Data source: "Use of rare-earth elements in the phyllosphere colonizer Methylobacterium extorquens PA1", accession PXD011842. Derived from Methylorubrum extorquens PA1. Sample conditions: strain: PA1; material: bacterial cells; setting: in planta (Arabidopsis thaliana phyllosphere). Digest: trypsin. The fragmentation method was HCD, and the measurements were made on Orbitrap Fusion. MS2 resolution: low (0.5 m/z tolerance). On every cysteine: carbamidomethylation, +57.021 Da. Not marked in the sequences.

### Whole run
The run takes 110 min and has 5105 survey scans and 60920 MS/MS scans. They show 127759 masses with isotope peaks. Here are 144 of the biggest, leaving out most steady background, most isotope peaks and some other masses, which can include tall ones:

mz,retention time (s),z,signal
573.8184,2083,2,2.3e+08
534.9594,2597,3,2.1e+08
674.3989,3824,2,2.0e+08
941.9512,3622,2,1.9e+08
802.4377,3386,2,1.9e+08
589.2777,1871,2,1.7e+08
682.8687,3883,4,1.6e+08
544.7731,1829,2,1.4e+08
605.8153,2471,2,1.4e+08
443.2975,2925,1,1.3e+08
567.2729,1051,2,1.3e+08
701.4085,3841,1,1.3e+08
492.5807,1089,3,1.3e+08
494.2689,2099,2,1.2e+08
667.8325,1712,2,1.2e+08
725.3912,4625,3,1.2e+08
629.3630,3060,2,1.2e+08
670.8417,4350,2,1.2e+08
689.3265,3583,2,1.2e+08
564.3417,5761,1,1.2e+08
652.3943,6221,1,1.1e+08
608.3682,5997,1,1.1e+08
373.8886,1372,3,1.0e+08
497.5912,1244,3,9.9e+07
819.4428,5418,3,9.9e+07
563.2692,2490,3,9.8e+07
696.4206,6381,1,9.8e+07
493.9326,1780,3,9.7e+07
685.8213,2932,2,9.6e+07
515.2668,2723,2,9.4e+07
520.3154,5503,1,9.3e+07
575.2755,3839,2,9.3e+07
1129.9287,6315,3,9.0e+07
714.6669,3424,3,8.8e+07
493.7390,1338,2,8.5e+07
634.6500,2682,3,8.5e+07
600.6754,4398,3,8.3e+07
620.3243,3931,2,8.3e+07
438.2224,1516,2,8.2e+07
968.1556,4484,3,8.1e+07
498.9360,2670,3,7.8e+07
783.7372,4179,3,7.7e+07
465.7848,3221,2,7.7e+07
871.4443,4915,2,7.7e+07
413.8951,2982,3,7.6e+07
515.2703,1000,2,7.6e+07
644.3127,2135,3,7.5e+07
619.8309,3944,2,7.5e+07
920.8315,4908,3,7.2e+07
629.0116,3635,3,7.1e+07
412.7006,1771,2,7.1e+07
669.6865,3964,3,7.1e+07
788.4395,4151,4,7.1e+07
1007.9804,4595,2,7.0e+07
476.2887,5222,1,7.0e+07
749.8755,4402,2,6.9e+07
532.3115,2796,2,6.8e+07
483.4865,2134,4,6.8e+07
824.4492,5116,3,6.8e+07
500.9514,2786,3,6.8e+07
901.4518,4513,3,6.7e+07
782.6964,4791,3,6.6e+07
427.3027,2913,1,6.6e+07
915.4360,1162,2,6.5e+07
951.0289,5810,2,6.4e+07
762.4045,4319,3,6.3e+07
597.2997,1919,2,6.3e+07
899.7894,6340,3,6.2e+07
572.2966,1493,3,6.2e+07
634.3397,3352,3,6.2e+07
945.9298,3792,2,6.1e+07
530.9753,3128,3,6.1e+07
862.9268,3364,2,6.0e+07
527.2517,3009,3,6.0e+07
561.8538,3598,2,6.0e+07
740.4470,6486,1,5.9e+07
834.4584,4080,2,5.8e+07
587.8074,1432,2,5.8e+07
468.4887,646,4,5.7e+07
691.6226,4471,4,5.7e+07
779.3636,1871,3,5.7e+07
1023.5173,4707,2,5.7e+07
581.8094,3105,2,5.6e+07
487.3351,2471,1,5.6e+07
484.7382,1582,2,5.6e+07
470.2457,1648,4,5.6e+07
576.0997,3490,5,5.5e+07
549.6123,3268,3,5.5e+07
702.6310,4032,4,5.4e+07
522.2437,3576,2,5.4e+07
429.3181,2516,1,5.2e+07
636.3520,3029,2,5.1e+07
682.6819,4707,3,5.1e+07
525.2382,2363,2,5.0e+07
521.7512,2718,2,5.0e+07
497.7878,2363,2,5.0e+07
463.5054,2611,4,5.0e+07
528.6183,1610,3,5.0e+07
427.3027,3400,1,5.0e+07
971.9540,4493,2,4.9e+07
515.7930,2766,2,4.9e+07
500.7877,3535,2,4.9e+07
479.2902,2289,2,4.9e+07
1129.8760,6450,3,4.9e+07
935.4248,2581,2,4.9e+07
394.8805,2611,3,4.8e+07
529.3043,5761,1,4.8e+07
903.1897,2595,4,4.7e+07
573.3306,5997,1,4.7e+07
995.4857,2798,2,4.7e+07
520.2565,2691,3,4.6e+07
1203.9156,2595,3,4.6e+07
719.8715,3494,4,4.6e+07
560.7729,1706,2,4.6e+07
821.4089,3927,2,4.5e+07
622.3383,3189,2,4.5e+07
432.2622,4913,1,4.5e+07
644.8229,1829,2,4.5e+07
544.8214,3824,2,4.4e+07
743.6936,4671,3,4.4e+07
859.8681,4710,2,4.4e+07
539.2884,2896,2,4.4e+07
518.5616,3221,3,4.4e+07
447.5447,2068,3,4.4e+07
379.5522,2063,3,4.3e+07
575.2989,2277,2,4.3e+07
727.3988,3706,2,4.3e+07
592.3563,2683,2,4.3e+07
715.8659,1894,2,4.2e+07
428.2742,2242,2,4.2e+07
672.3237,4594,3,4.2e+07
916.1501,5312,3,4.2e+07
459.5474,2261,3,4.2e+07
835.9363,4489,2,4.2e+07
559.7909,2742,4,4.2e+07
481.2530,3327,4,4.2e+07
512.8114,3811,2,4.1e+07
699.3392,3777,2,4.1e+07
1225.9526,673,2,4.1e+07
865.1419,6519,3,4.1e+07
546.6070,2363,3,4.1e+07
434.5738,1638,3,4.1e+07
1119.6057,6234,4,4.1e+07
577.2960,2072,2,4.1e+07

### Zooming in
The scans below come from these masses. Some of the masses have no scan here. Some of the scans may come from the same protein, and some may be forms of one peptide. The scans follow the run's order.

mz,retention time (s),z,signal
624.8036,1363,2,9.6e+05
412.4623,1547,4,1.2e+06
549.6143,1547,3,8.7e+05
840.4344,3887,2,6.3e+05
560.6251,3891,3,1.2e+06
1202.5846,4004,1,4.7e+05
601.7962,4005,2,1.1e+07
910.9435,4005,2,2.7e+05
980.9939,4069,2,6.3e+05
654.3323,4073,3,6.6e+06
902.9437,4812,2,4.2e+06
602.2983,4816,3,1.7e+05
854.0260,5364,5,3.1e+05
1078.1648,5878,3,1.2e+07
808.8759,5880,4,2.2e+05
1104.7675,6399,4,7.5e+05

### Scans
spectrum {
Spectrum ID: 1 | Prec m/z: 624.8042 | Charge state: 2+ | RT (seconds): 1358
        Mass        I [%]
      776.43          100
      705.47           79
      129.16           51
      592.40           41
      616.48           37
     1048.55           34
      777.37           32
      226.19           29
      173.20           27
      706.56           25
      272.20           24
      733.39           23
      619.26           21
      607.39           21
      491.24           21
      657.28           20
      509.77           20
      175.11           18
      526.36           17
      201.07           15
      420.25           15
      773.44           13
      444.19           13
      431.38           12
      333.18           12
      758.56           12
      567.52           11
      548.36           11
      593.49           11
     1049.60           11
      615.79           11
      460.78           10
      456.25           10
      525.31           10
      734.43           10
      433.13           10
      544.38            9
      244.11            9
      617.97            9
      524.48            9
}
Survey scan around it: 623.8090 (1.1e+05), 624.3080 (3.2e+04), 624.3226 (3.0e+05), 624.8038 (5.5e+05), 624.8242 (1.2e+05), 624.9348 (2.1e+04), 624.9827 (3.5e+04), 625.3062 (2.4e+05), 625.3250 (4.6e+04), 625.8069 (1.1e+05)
Labelled peaks: y1 +R 175.11, y3 +NM 420.25, y4 +A 491.24, y5 +T 592.40, y6 +L 705.47, y7 +A 776.43, y9++ +NK 509.77, y10++ +D 567.52, b5 544.38, b6 +L 657.28, b4-NH3 456.25, p-H2O++ 615.79, y5 M+1 593.49, y6 M+1 706.56, y7 M+1 777.37
Possible sequences:
* DDNKALTANMR, probability 0.99
Source protein: DNA starvation/stationary phase protection protein (KEC54_27210, A0A1P8QMF8, Methylorubrum extorquens)

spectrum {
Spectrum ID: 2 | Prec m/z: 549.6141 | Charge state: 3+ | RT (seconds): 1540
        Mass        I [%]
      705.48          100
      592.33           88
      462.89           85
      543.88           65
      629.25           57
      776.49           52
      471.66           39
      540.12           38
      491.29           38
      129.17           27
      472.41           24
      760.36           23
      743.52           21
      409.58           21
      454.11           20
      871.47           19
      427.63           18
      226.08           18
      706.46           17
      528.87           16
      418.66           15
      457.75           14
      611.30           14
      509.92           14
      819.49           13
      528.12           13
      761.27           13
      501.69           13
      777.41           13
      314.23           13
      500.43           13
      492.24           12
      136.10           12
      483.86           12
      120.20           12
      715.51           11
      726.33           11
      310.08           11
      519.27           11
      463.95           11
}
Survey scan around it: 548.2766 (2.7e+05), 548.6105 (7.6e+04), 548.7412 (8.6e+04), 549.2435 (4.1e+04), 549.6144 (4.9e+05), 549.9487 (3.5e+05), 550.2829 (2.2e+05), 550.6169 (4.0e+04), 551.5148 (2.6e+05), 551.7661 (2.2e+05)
Against scan 1, the neutral mass is about 398.23 Da heavier. The peaks in common include that scan's y4, y5, y6, y7 and y9++.
Labelled peaks: y4 491.29, y5 +T 592.33, y6 +L 705.48, y7 +A 776.49, y9++ +NK 509.92, b5 629.25, b6 +N 743.52, b7 +K 871.47, b8++ +A 471.66, b5-H2O 611.30, b6-NH3 726.33, b8-H2O++ 462.89, b9-H2O++ 519.27, p-H2O+++ 543.88, y4 M+1 492.24, y6 M+1 706.46, y7 M+1 777.41
Possible sequences:
* ELRDDNKALTANMR, probability 0.90
Source protein: DNA starvation/stationary phase protection protein (KEC54_27210, A0A1P8QMF8, Methylorubrum extorquens)

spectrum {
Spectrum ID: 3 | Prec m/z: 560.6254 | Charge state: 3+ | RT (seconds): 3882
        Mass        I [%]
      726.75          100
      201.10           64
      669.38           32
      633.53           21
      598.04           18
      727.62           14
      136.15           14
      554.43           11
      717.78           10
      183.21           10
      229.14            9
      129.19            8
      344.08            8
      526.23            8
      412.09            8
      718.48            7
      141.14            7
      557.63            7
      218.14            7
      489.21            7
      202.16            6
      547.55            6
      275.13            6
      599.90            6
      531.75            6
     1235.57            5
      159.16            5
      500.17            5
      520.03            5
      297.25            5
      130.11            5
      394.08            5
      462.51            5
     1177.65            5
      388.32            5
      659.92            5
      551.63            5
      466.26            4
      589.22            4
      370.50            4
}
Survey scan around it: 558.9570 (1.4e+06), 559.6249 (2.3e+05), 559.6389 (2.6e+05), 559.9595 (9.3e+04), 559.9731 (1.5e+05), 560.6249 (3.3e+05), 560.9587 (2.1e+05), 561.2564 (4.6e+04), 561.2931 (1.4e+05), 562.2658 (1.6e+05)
Labelled peaks: y2 +AK 218.14, y3 +G 275.13, y4 +L 388.32, y5 +T 489.21, y8++ +YRD 462.51, y10++ +AV 547.55, y11++ +T 598.04, y12++ +A 633.53, y14++ +DA 726.75, b2 +DL 229.14, b3 +D 344.08, y11-NH3 1177.65, y13-H2O++ 659.92, a2 201.10, y1-H2O or y3-H2O++ 129.19, y14-NH3++ or y14-H2O++ 717.78, imm(Y) 136.15
Possible sequences:
* DLDAATAVYRDTLGAK, probability 0.99
Source protein: methylmalonyl-CoA epimerase (epm, Q84FV9, Methylorubrum extorquens)

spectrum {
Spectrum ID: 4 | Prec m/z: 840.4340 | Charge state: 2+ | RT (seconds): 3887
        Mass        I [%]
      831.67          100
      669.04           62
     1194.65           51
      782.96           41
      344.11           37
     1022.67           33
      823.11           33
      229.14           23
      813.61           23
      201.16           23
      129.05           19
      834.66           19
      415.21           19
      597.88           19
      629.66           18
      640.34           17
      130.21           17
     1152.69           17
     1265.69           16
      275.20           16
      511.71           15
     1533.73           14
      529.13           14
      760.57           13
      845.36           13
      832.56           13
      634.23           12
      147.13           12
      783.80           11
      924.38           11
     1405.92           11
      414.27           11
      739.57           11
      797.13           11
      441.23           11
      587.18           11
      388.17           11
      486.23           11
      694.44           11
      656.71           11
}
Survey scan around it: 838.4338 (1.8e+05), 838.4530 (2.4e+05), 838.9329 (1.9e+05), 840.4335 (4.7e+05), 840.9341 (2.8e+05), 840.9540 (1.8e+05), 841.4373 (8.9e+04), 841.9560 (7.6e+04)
The same neutral mass as scan 3, at another charge and at about the same time. Recurring here: that scan's b2, b3, y3, y4 and y11++.
Labelled peaks: y1 +K 147.13, y3 +GA 275.20, y4 +L 388.17, y7 +RDT 760.57, y9 +VY 1022.67, y9++ 511.71, y11 +TA 1194.65, y11++ 597.88, y12 +A 1265.69, y13++ +A 669.04, y15++ +LD 782.96, b2 +DL 229.14, b3 +D 344.11, b4 +A 415.21, b5 +A 486.23, b6 +T 587.18, b15 1533.73, y1-H2O 129.05, b7-H2O 640.34, a2 or y2-NH3 201.16, p-H2O++ 831.67
Possible sequences:
* DLDAATAVYRDTLGAK, probability 0.99
Source protein: methylmalonyl-CoA epimerase (epm, Q84FV9, Methylorubrum extorquens)

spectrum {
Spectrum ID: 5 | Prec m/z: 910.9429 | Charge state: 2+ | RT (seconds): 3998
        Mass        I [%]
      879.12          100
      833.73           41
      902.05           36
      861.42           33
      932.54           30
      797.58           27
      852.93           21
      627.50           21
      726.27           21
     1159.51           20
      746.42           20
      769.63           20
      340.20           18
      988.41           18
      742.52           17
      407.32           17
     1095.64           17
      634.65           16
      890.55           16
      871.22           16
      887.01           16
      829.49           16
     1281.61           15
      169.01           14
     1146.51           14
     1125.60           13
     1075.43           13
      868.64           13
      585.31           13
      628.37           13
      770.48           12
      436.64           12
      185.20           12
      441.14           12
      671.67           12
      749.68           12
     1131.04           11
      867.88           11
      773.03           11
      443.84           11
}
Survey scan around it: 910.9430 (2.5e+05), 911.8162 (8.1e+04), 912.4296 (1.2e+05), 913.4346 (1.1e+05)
Labelled peaks: y3 +M[Oxidation]LK 407.32, y6 +PLE 746.42, y8 +VS 932.54, y9 +Y 1095.64, y11 +AD 1281.61, y15++ 861.42, b7 726.27, b9 +YV 988.41, b10 +S 1075.43, a2 169.01, p-H2O++ 902.05
Possible sequences:
* VPDNNADYVSPLEM[Oxidation]LK, probability 0.90
Source protein: DNA starvation/stationary phase protection protein (KEC54_27210, A0A1P8QMF8, Methylorubrum extorquens)

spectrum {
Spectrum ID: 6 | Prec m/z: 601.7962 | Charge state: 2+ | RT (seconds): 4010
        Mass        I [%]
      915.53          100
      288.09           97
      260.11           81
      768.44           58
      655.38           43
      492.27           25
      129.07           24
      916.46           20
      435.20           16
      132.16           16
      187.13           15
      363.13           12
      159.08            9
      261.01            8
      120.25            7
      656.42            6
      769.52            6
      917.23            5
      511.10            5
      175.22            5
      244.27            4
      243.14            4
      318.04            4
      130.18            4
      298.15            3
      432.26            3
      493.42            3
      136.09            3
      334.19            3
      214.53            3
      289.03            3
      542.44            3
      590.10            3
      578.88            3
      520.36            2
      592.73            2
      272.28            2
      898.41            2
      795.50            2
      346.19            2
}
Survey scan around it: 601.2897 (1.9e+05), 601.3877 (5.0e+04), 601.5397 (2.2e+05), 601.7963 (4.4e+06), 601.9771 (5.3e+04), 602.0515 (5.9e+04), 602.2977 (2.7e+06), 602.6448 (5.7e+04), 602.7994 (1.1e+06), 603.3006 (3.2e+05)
Labelled peaks: y1 +R 175.22, y3 +ST 363.13, y4 +E 492.27, y5 +Y 655.38, y6 +L 768.44, y7 +F 915.53, b2 +TW 288.09, b3 +F 435.20, y3-NH3 346.19, y7-NH3 898.41, a2 260.11, a4 520.36, imm(F) 120.25, imm(Y) 136.09, imm(W) 159.08, y4 M+1 493.42, y5 M+1 656.42, y6 M+1 769.52, y7 M+1 916.46
Possible sequences:
* TWFLYESTR, probability 0.99
Source protein: DNA starvation/stationary phase protection protein (KEC54_27210, A0A1P8QMF8, Methylorubrum extorquens)

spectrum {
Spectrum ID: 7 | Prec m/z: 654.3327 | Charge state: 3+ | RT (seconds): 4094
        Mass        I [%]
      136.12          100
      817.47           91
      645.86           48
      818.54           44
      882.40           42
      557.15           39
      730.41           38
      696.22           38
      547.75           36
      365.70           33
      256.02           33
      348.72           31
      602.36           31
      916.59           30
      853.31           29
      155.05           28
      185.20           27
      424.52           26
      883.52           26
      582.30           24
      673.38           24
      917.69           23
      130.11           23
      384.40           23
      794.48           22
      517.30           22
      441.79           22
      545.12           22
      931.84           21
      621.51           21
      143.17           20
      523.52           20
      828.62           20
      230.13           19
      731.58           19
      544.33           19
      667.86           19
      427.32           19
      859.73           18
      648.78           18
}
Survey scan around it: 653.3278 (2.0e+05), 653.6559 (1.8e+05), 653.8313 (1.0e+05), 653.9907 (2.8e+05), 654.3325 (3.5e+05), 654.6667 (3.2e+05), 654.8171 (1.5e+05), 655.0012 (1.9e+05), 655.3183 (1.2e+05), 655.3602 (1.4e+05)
Labelled peaks: y6 730.41, y6++ 365.70, y7 +S 817.47, y8 +V 916.59, y15++ 853.31, b5 582.30, b6 +N 696.22, b6++ 348.72, b7++ +A 384.40, b8 +D 882.40, b8++ 441.79, b9++ +Y 523.52, y1-NH3 130.11, imm(Y) 136.12, y6 M+1 731.58, y7 M+1 818.54, b8 M+1 883.52
Possible sequences:
* RVPDNNADYVSPLEMLK, probability 0.99
Source protein: DNA starvation/stationary phase protection protein (KEC54_27210, A0A1P8QMF8, Methylorubrum extorquens)

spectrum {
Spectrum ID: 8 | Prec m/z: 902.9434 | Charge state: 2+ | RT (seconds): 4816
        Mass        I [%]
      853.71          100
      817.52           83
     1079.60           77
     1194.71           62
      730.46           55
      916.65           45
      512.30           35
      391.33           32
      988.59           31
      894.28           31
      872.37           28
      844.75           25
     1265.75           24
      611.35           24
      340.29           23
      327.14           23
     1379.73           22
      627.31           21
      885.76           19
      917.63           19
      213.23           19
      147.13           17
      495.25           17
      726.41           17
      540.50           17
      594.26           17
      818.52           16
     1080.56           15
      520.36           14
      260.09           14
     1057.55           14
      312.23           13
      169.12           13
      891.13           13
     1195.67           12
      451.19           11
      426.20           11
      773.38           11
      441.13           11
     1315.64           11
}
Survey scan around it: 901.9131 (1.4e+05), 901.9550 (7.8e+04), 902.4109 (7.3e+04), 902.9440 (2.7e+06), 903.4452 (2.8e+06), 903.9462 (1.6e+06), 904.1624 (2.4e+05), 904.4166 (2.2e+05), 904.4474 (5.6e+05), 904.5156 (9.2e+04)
Relative to scan 5, this peptide measures about 16.00 Da lighter. Recurring here: scan 5's b7 and b9. Shifted by that mass: scan 5's y3 to 391.33, y6 to 730.46, y8 to 916.65, y9 to 1079.60, y11 to 1265.75.
Labelled peaks: y1 +K 147.13, y3 +ML 391.33, y4 +E 520.36, y6 +PL 730.46, y7 +S 817.52, y8 +V 916.65, y9 +Y 1079.60, y10 +D 1194.71, y11 +A 1265.75, y12 +N 1379.73, y15++ +PDN 853.71, b3 +VPD 312.23, b4 +N 426.20, b6 +NA 611.35, b7 +D 726.41, b9 +YV 988.59, b6-NH3 594.26, b8-NH3 872.37, b10-H2O 1057.55, a2 169.12, a5 512.30, y9++ or b5 540.50, p-H2O++ 894.28, y7 M+1 818.52, y8 M+1 917.63, y9 M+1 1080.56, y10 M+1 1195.67
Possible sequences:
* VPDNNADYVSPLEMLK, probability 0.99
Source protein: DNA starvation/stationary phase protection protein (KEC54_27210, A0A1P8QMF8, Methylorubrum extorquens)

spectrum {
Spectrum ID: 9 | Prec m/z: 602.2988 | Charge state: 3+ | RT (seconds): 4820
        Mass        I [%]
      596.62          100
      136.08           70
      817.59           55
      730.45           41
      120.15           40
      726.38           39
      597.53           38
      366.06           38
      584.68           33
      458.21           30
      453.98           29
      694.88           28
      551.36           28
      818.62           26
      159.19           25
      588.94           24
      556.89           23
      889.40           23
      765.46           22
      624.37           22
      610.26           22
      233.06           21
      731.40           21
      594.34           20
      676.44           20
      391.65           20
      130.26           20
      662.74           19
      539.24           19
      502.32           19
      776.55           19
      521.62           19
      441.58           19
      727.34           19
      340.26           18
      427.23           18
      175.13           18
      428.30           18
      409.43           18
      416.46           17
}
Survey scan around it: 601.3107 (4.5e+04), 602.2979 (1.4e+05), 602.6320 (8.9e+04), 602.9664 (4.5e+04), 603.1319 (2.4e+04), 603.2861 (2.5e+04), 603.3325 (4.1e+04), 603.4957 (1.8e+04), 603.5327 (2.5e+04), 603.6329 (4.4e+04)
The same neutral mass as scan 8, in a different charge state and at about the same time. Recurring here: that scan's b7, y6 and y7.
Labelled peaks: y6 730.45, y6++ 366.06, y7 +S 817.59, y7++ 409.43, b7 726.38, b8 +Y 889.40, y4-H2O 502.32, y10-H2O++ 588.94, y11-H2O++ 624.37, b6-NH3 594.34, p-H2O+++ 596.62, imm(Y) 136.08, b7 M+1 727.34, y6 M+1 731.40, y7 M+1 818.62
Possible sequences:
* VPDNNADYVSPLEMLK, probability 0.90
Source protein: DNA starvation/stationary phase protection protein (KEC54_27210, A0A1P8QMF8, Methylorubrum extorquens)

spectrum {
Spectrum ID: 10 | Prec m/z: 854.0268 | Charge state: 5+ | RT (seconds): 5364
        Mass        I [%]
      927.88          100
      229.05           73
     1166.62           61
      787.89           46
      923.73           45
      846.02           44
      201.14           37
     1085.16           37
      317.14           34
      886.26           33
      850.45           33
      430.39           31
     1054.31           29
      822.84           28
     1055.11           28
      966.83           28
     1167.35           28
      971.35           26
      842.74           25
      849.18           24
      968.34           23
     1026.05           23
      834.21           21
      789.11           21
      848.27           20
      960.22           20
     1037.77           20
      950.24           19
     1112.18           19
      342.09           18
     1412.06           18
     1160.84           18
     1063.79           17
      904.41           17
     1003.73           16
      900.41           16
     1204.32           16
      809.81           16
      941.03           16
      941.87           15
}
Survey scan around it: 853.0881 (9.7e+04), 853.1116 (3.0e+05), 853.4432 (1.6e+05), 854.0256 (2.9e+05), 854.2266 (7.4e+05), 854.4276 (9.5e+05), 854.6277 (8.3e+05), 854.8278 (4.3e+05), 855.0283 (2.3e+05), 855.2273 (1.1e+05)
Labelled peaks: y3 +AAR 317.14, y4 +I 430.39, y8 886.26, y13++ 787.89, y19++ 1054.31, y24+++ 904.41, y27+++ +IQG 1003.73, b2 +VE 229.05, b3 +L 342.09, a2 201.14, p-H2O^5 850.45
Possible sequences:
* VELMSPLGENSTIQGFVDKNPAGGIHHVCYEVEDIIAAR, probability 0.90
Source protein: methylmalonyl-CoA epimerase (epm, Q84FV9, Methylorubrum extorquens)

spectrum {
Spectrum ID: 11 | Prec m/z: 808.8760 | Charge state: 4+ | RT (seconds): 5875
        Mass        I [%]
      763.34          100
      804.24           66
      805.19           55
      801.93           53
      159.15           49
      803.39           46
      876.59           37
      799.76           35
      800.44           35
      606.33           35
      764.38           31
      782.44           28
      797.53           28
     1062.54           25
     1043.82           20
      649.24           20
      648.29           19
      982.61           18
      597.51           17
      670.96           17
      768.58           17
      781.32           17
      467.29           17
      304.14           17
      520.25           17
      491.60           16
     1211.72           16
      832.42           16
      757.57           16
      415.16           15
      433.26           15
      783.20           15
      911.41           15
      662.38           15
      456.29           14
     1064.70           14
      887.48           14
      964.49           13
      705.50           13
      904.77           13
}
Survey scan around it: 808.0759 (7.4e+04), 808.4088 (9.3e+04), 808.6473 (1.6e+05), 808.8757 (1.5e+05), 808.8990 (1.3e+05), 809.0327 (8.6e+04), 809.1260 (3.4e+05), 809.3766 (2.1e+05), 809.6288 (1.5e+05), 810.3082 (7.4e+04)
Labelled peaks: y2 +ER 304.14, y3 +E 433.26, y4 +S 520.25, y5 +Q 648.29, y6 +D 763.34, y7 +I 876.59, y8 +W 1062.54, b4 467.29, b7 +VTD 782.44, b8 +E 911.41, b8++ 456.29, b9 +A 982.61, b11++ +ND 606.33, b15++ 800.44, y3-H2O 415.16, b9-H2O 964.49, imm(W) 159.15, y6 M+1 764.38
Possible sequences:
* ELHSVTDEANDVSTTSLLEEWIDQSEER, probability 0.90
Source protein: DNA starvation/stationary phase protection protein (KEC54_27210, A0A1P8QMF8, Methylorubrum extorquens)

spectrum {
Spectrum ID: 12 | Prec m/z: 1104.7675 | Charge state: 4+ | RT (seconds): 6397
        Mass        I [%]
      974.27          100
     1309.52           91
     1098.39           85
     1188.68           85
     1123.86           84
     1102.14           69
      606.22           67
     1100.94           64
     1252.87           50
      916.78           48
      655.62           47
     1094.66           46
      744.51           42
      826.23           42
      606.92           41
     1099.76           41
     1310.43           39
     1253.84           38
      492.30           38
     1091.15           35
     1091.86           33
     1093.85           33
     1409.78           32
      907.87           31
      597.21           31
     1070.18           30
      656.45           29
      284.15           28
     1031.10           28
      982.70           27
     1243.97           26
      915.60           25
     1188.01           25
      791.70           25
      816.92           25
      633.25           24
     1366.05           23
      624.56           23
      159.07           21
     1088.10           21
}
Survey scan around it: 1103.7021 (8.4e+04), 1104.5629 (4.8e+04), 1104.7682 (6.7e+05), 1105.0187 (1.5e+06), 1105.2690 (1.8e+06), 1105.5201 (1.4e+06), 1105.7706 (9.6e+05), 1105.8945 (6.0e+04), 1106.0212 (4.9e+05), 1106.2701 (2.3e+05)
Labelled peaks: y4 492.30, y7 +FLY 915.60, y11++ 744.51, y14++ +QSE 916.78, y17++ +WID 1123.86, y18++ +E 1188.01, y19++ +E 1252.87, y20++ +L 1309.52, y21++ +L 1366.05, b5++ 284.15, b9 982.70, b11++ +ND 606.22, b15-H2O++ 791.70, y5 or b12++ 655.62, y19-H2O++ or y19-NH3++ 1243.97, imm(W) 159.07
Possible sequences:
* ELHSVTDEANDVSTTSLLEEWIDQSEERTWFLYESTR, probability 0.90
Source protein: DNA starvation/stationary phase protection protein (KEC54_27210, A0A1P8QMF8, Methylorubrum extorquens)

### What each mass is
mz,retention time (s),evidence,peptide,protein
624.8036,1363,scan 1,DDNKALTANMR,DNA starvation/stationary phase protection protein (A0A1P8QMF8)
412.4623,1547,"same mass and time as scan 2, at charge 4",ELRDDNKALTANMR,DNA starvation/stationary phase protection protein (A0A1P8QMF8)
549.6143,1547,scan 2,ELRDDNKALTANMR,DNA starvation/stationary phase protection protein (A0A1P8QMF8)
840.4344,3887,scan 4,DLDAATAVYRDTLGAK,epm
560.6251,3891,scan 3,DLDAATAVYRDTLGAK,epm
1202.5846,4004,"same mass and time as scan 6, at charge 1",TWFLYESTR,DNA starvation/stationary phase protection protein (A0A1P8QMF8)
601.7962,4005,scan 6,TWFLYESTR,DNA starvation/stationary phase protection protein (A0A1P8QMF8)
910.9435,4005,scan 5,VPDNNADYVSPLEM[Oxidation]LK,DNA starvation/stationary phase protection protein (A0A1P8QMF8)
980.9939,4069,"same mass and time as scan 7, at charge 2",RVPDNNADYVSPLEMLK,DNA starvation/stationary phase protection protein (A0A1P8QMF8)
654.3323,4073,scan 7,RVPDNNADYVSPLEMLK,DNA starvation/stationary phase protection protein (A0A1P8QMF8)
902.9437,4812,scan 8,VPDNNADYVSPLEMLK,DNA starvation/stationary phase protection protein (A0A1P8QMF8)
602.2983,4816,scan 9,VPDNNADYVSPLEMLK,DNA starvation/stationary phase protection protein (A0A1P8QMF8)
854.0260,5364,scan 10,VELMSPLGENSTIQGFVDKNPAGGIHHVCYEVEDIIAAR,epm
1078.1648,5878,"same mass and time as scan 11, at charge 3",ELHSVTDEANDVSTTSLLEEWIDQSEER,DNA starvation/stationary phase protection protein (A0A1P8QMF8)
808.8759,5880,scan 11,ELHSVTDEANDVSTTSLLEEWIDQSEER,DNA starvation/stationary phase protection protein (A0A1P8QMF8)
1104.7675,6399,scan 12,ELHSVTDEANDVSTTSLLEEWIDQSEERTWFLYESTR,DNA starvation/stationary phase protection protein (A0A1P8QMF8)

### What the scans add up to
- Scans 1, 2, 5, 6, 7, 8, 9, 11 and 12: 7 peptides of DNA starvation/stationary phase protection protein (KEC54_27210, A0A1P8QMF8, Methylorubrum extorquens). These scans cover residues 101-168 of its 175 residues.
- Scans 3, 4 and 10: 2 peptides of methylmalonyl-CoA epimerase (epm, Q84FV9, Methylorubrum extorquens). These scans cover residues 14-29 and 53-91 of its 134 residues.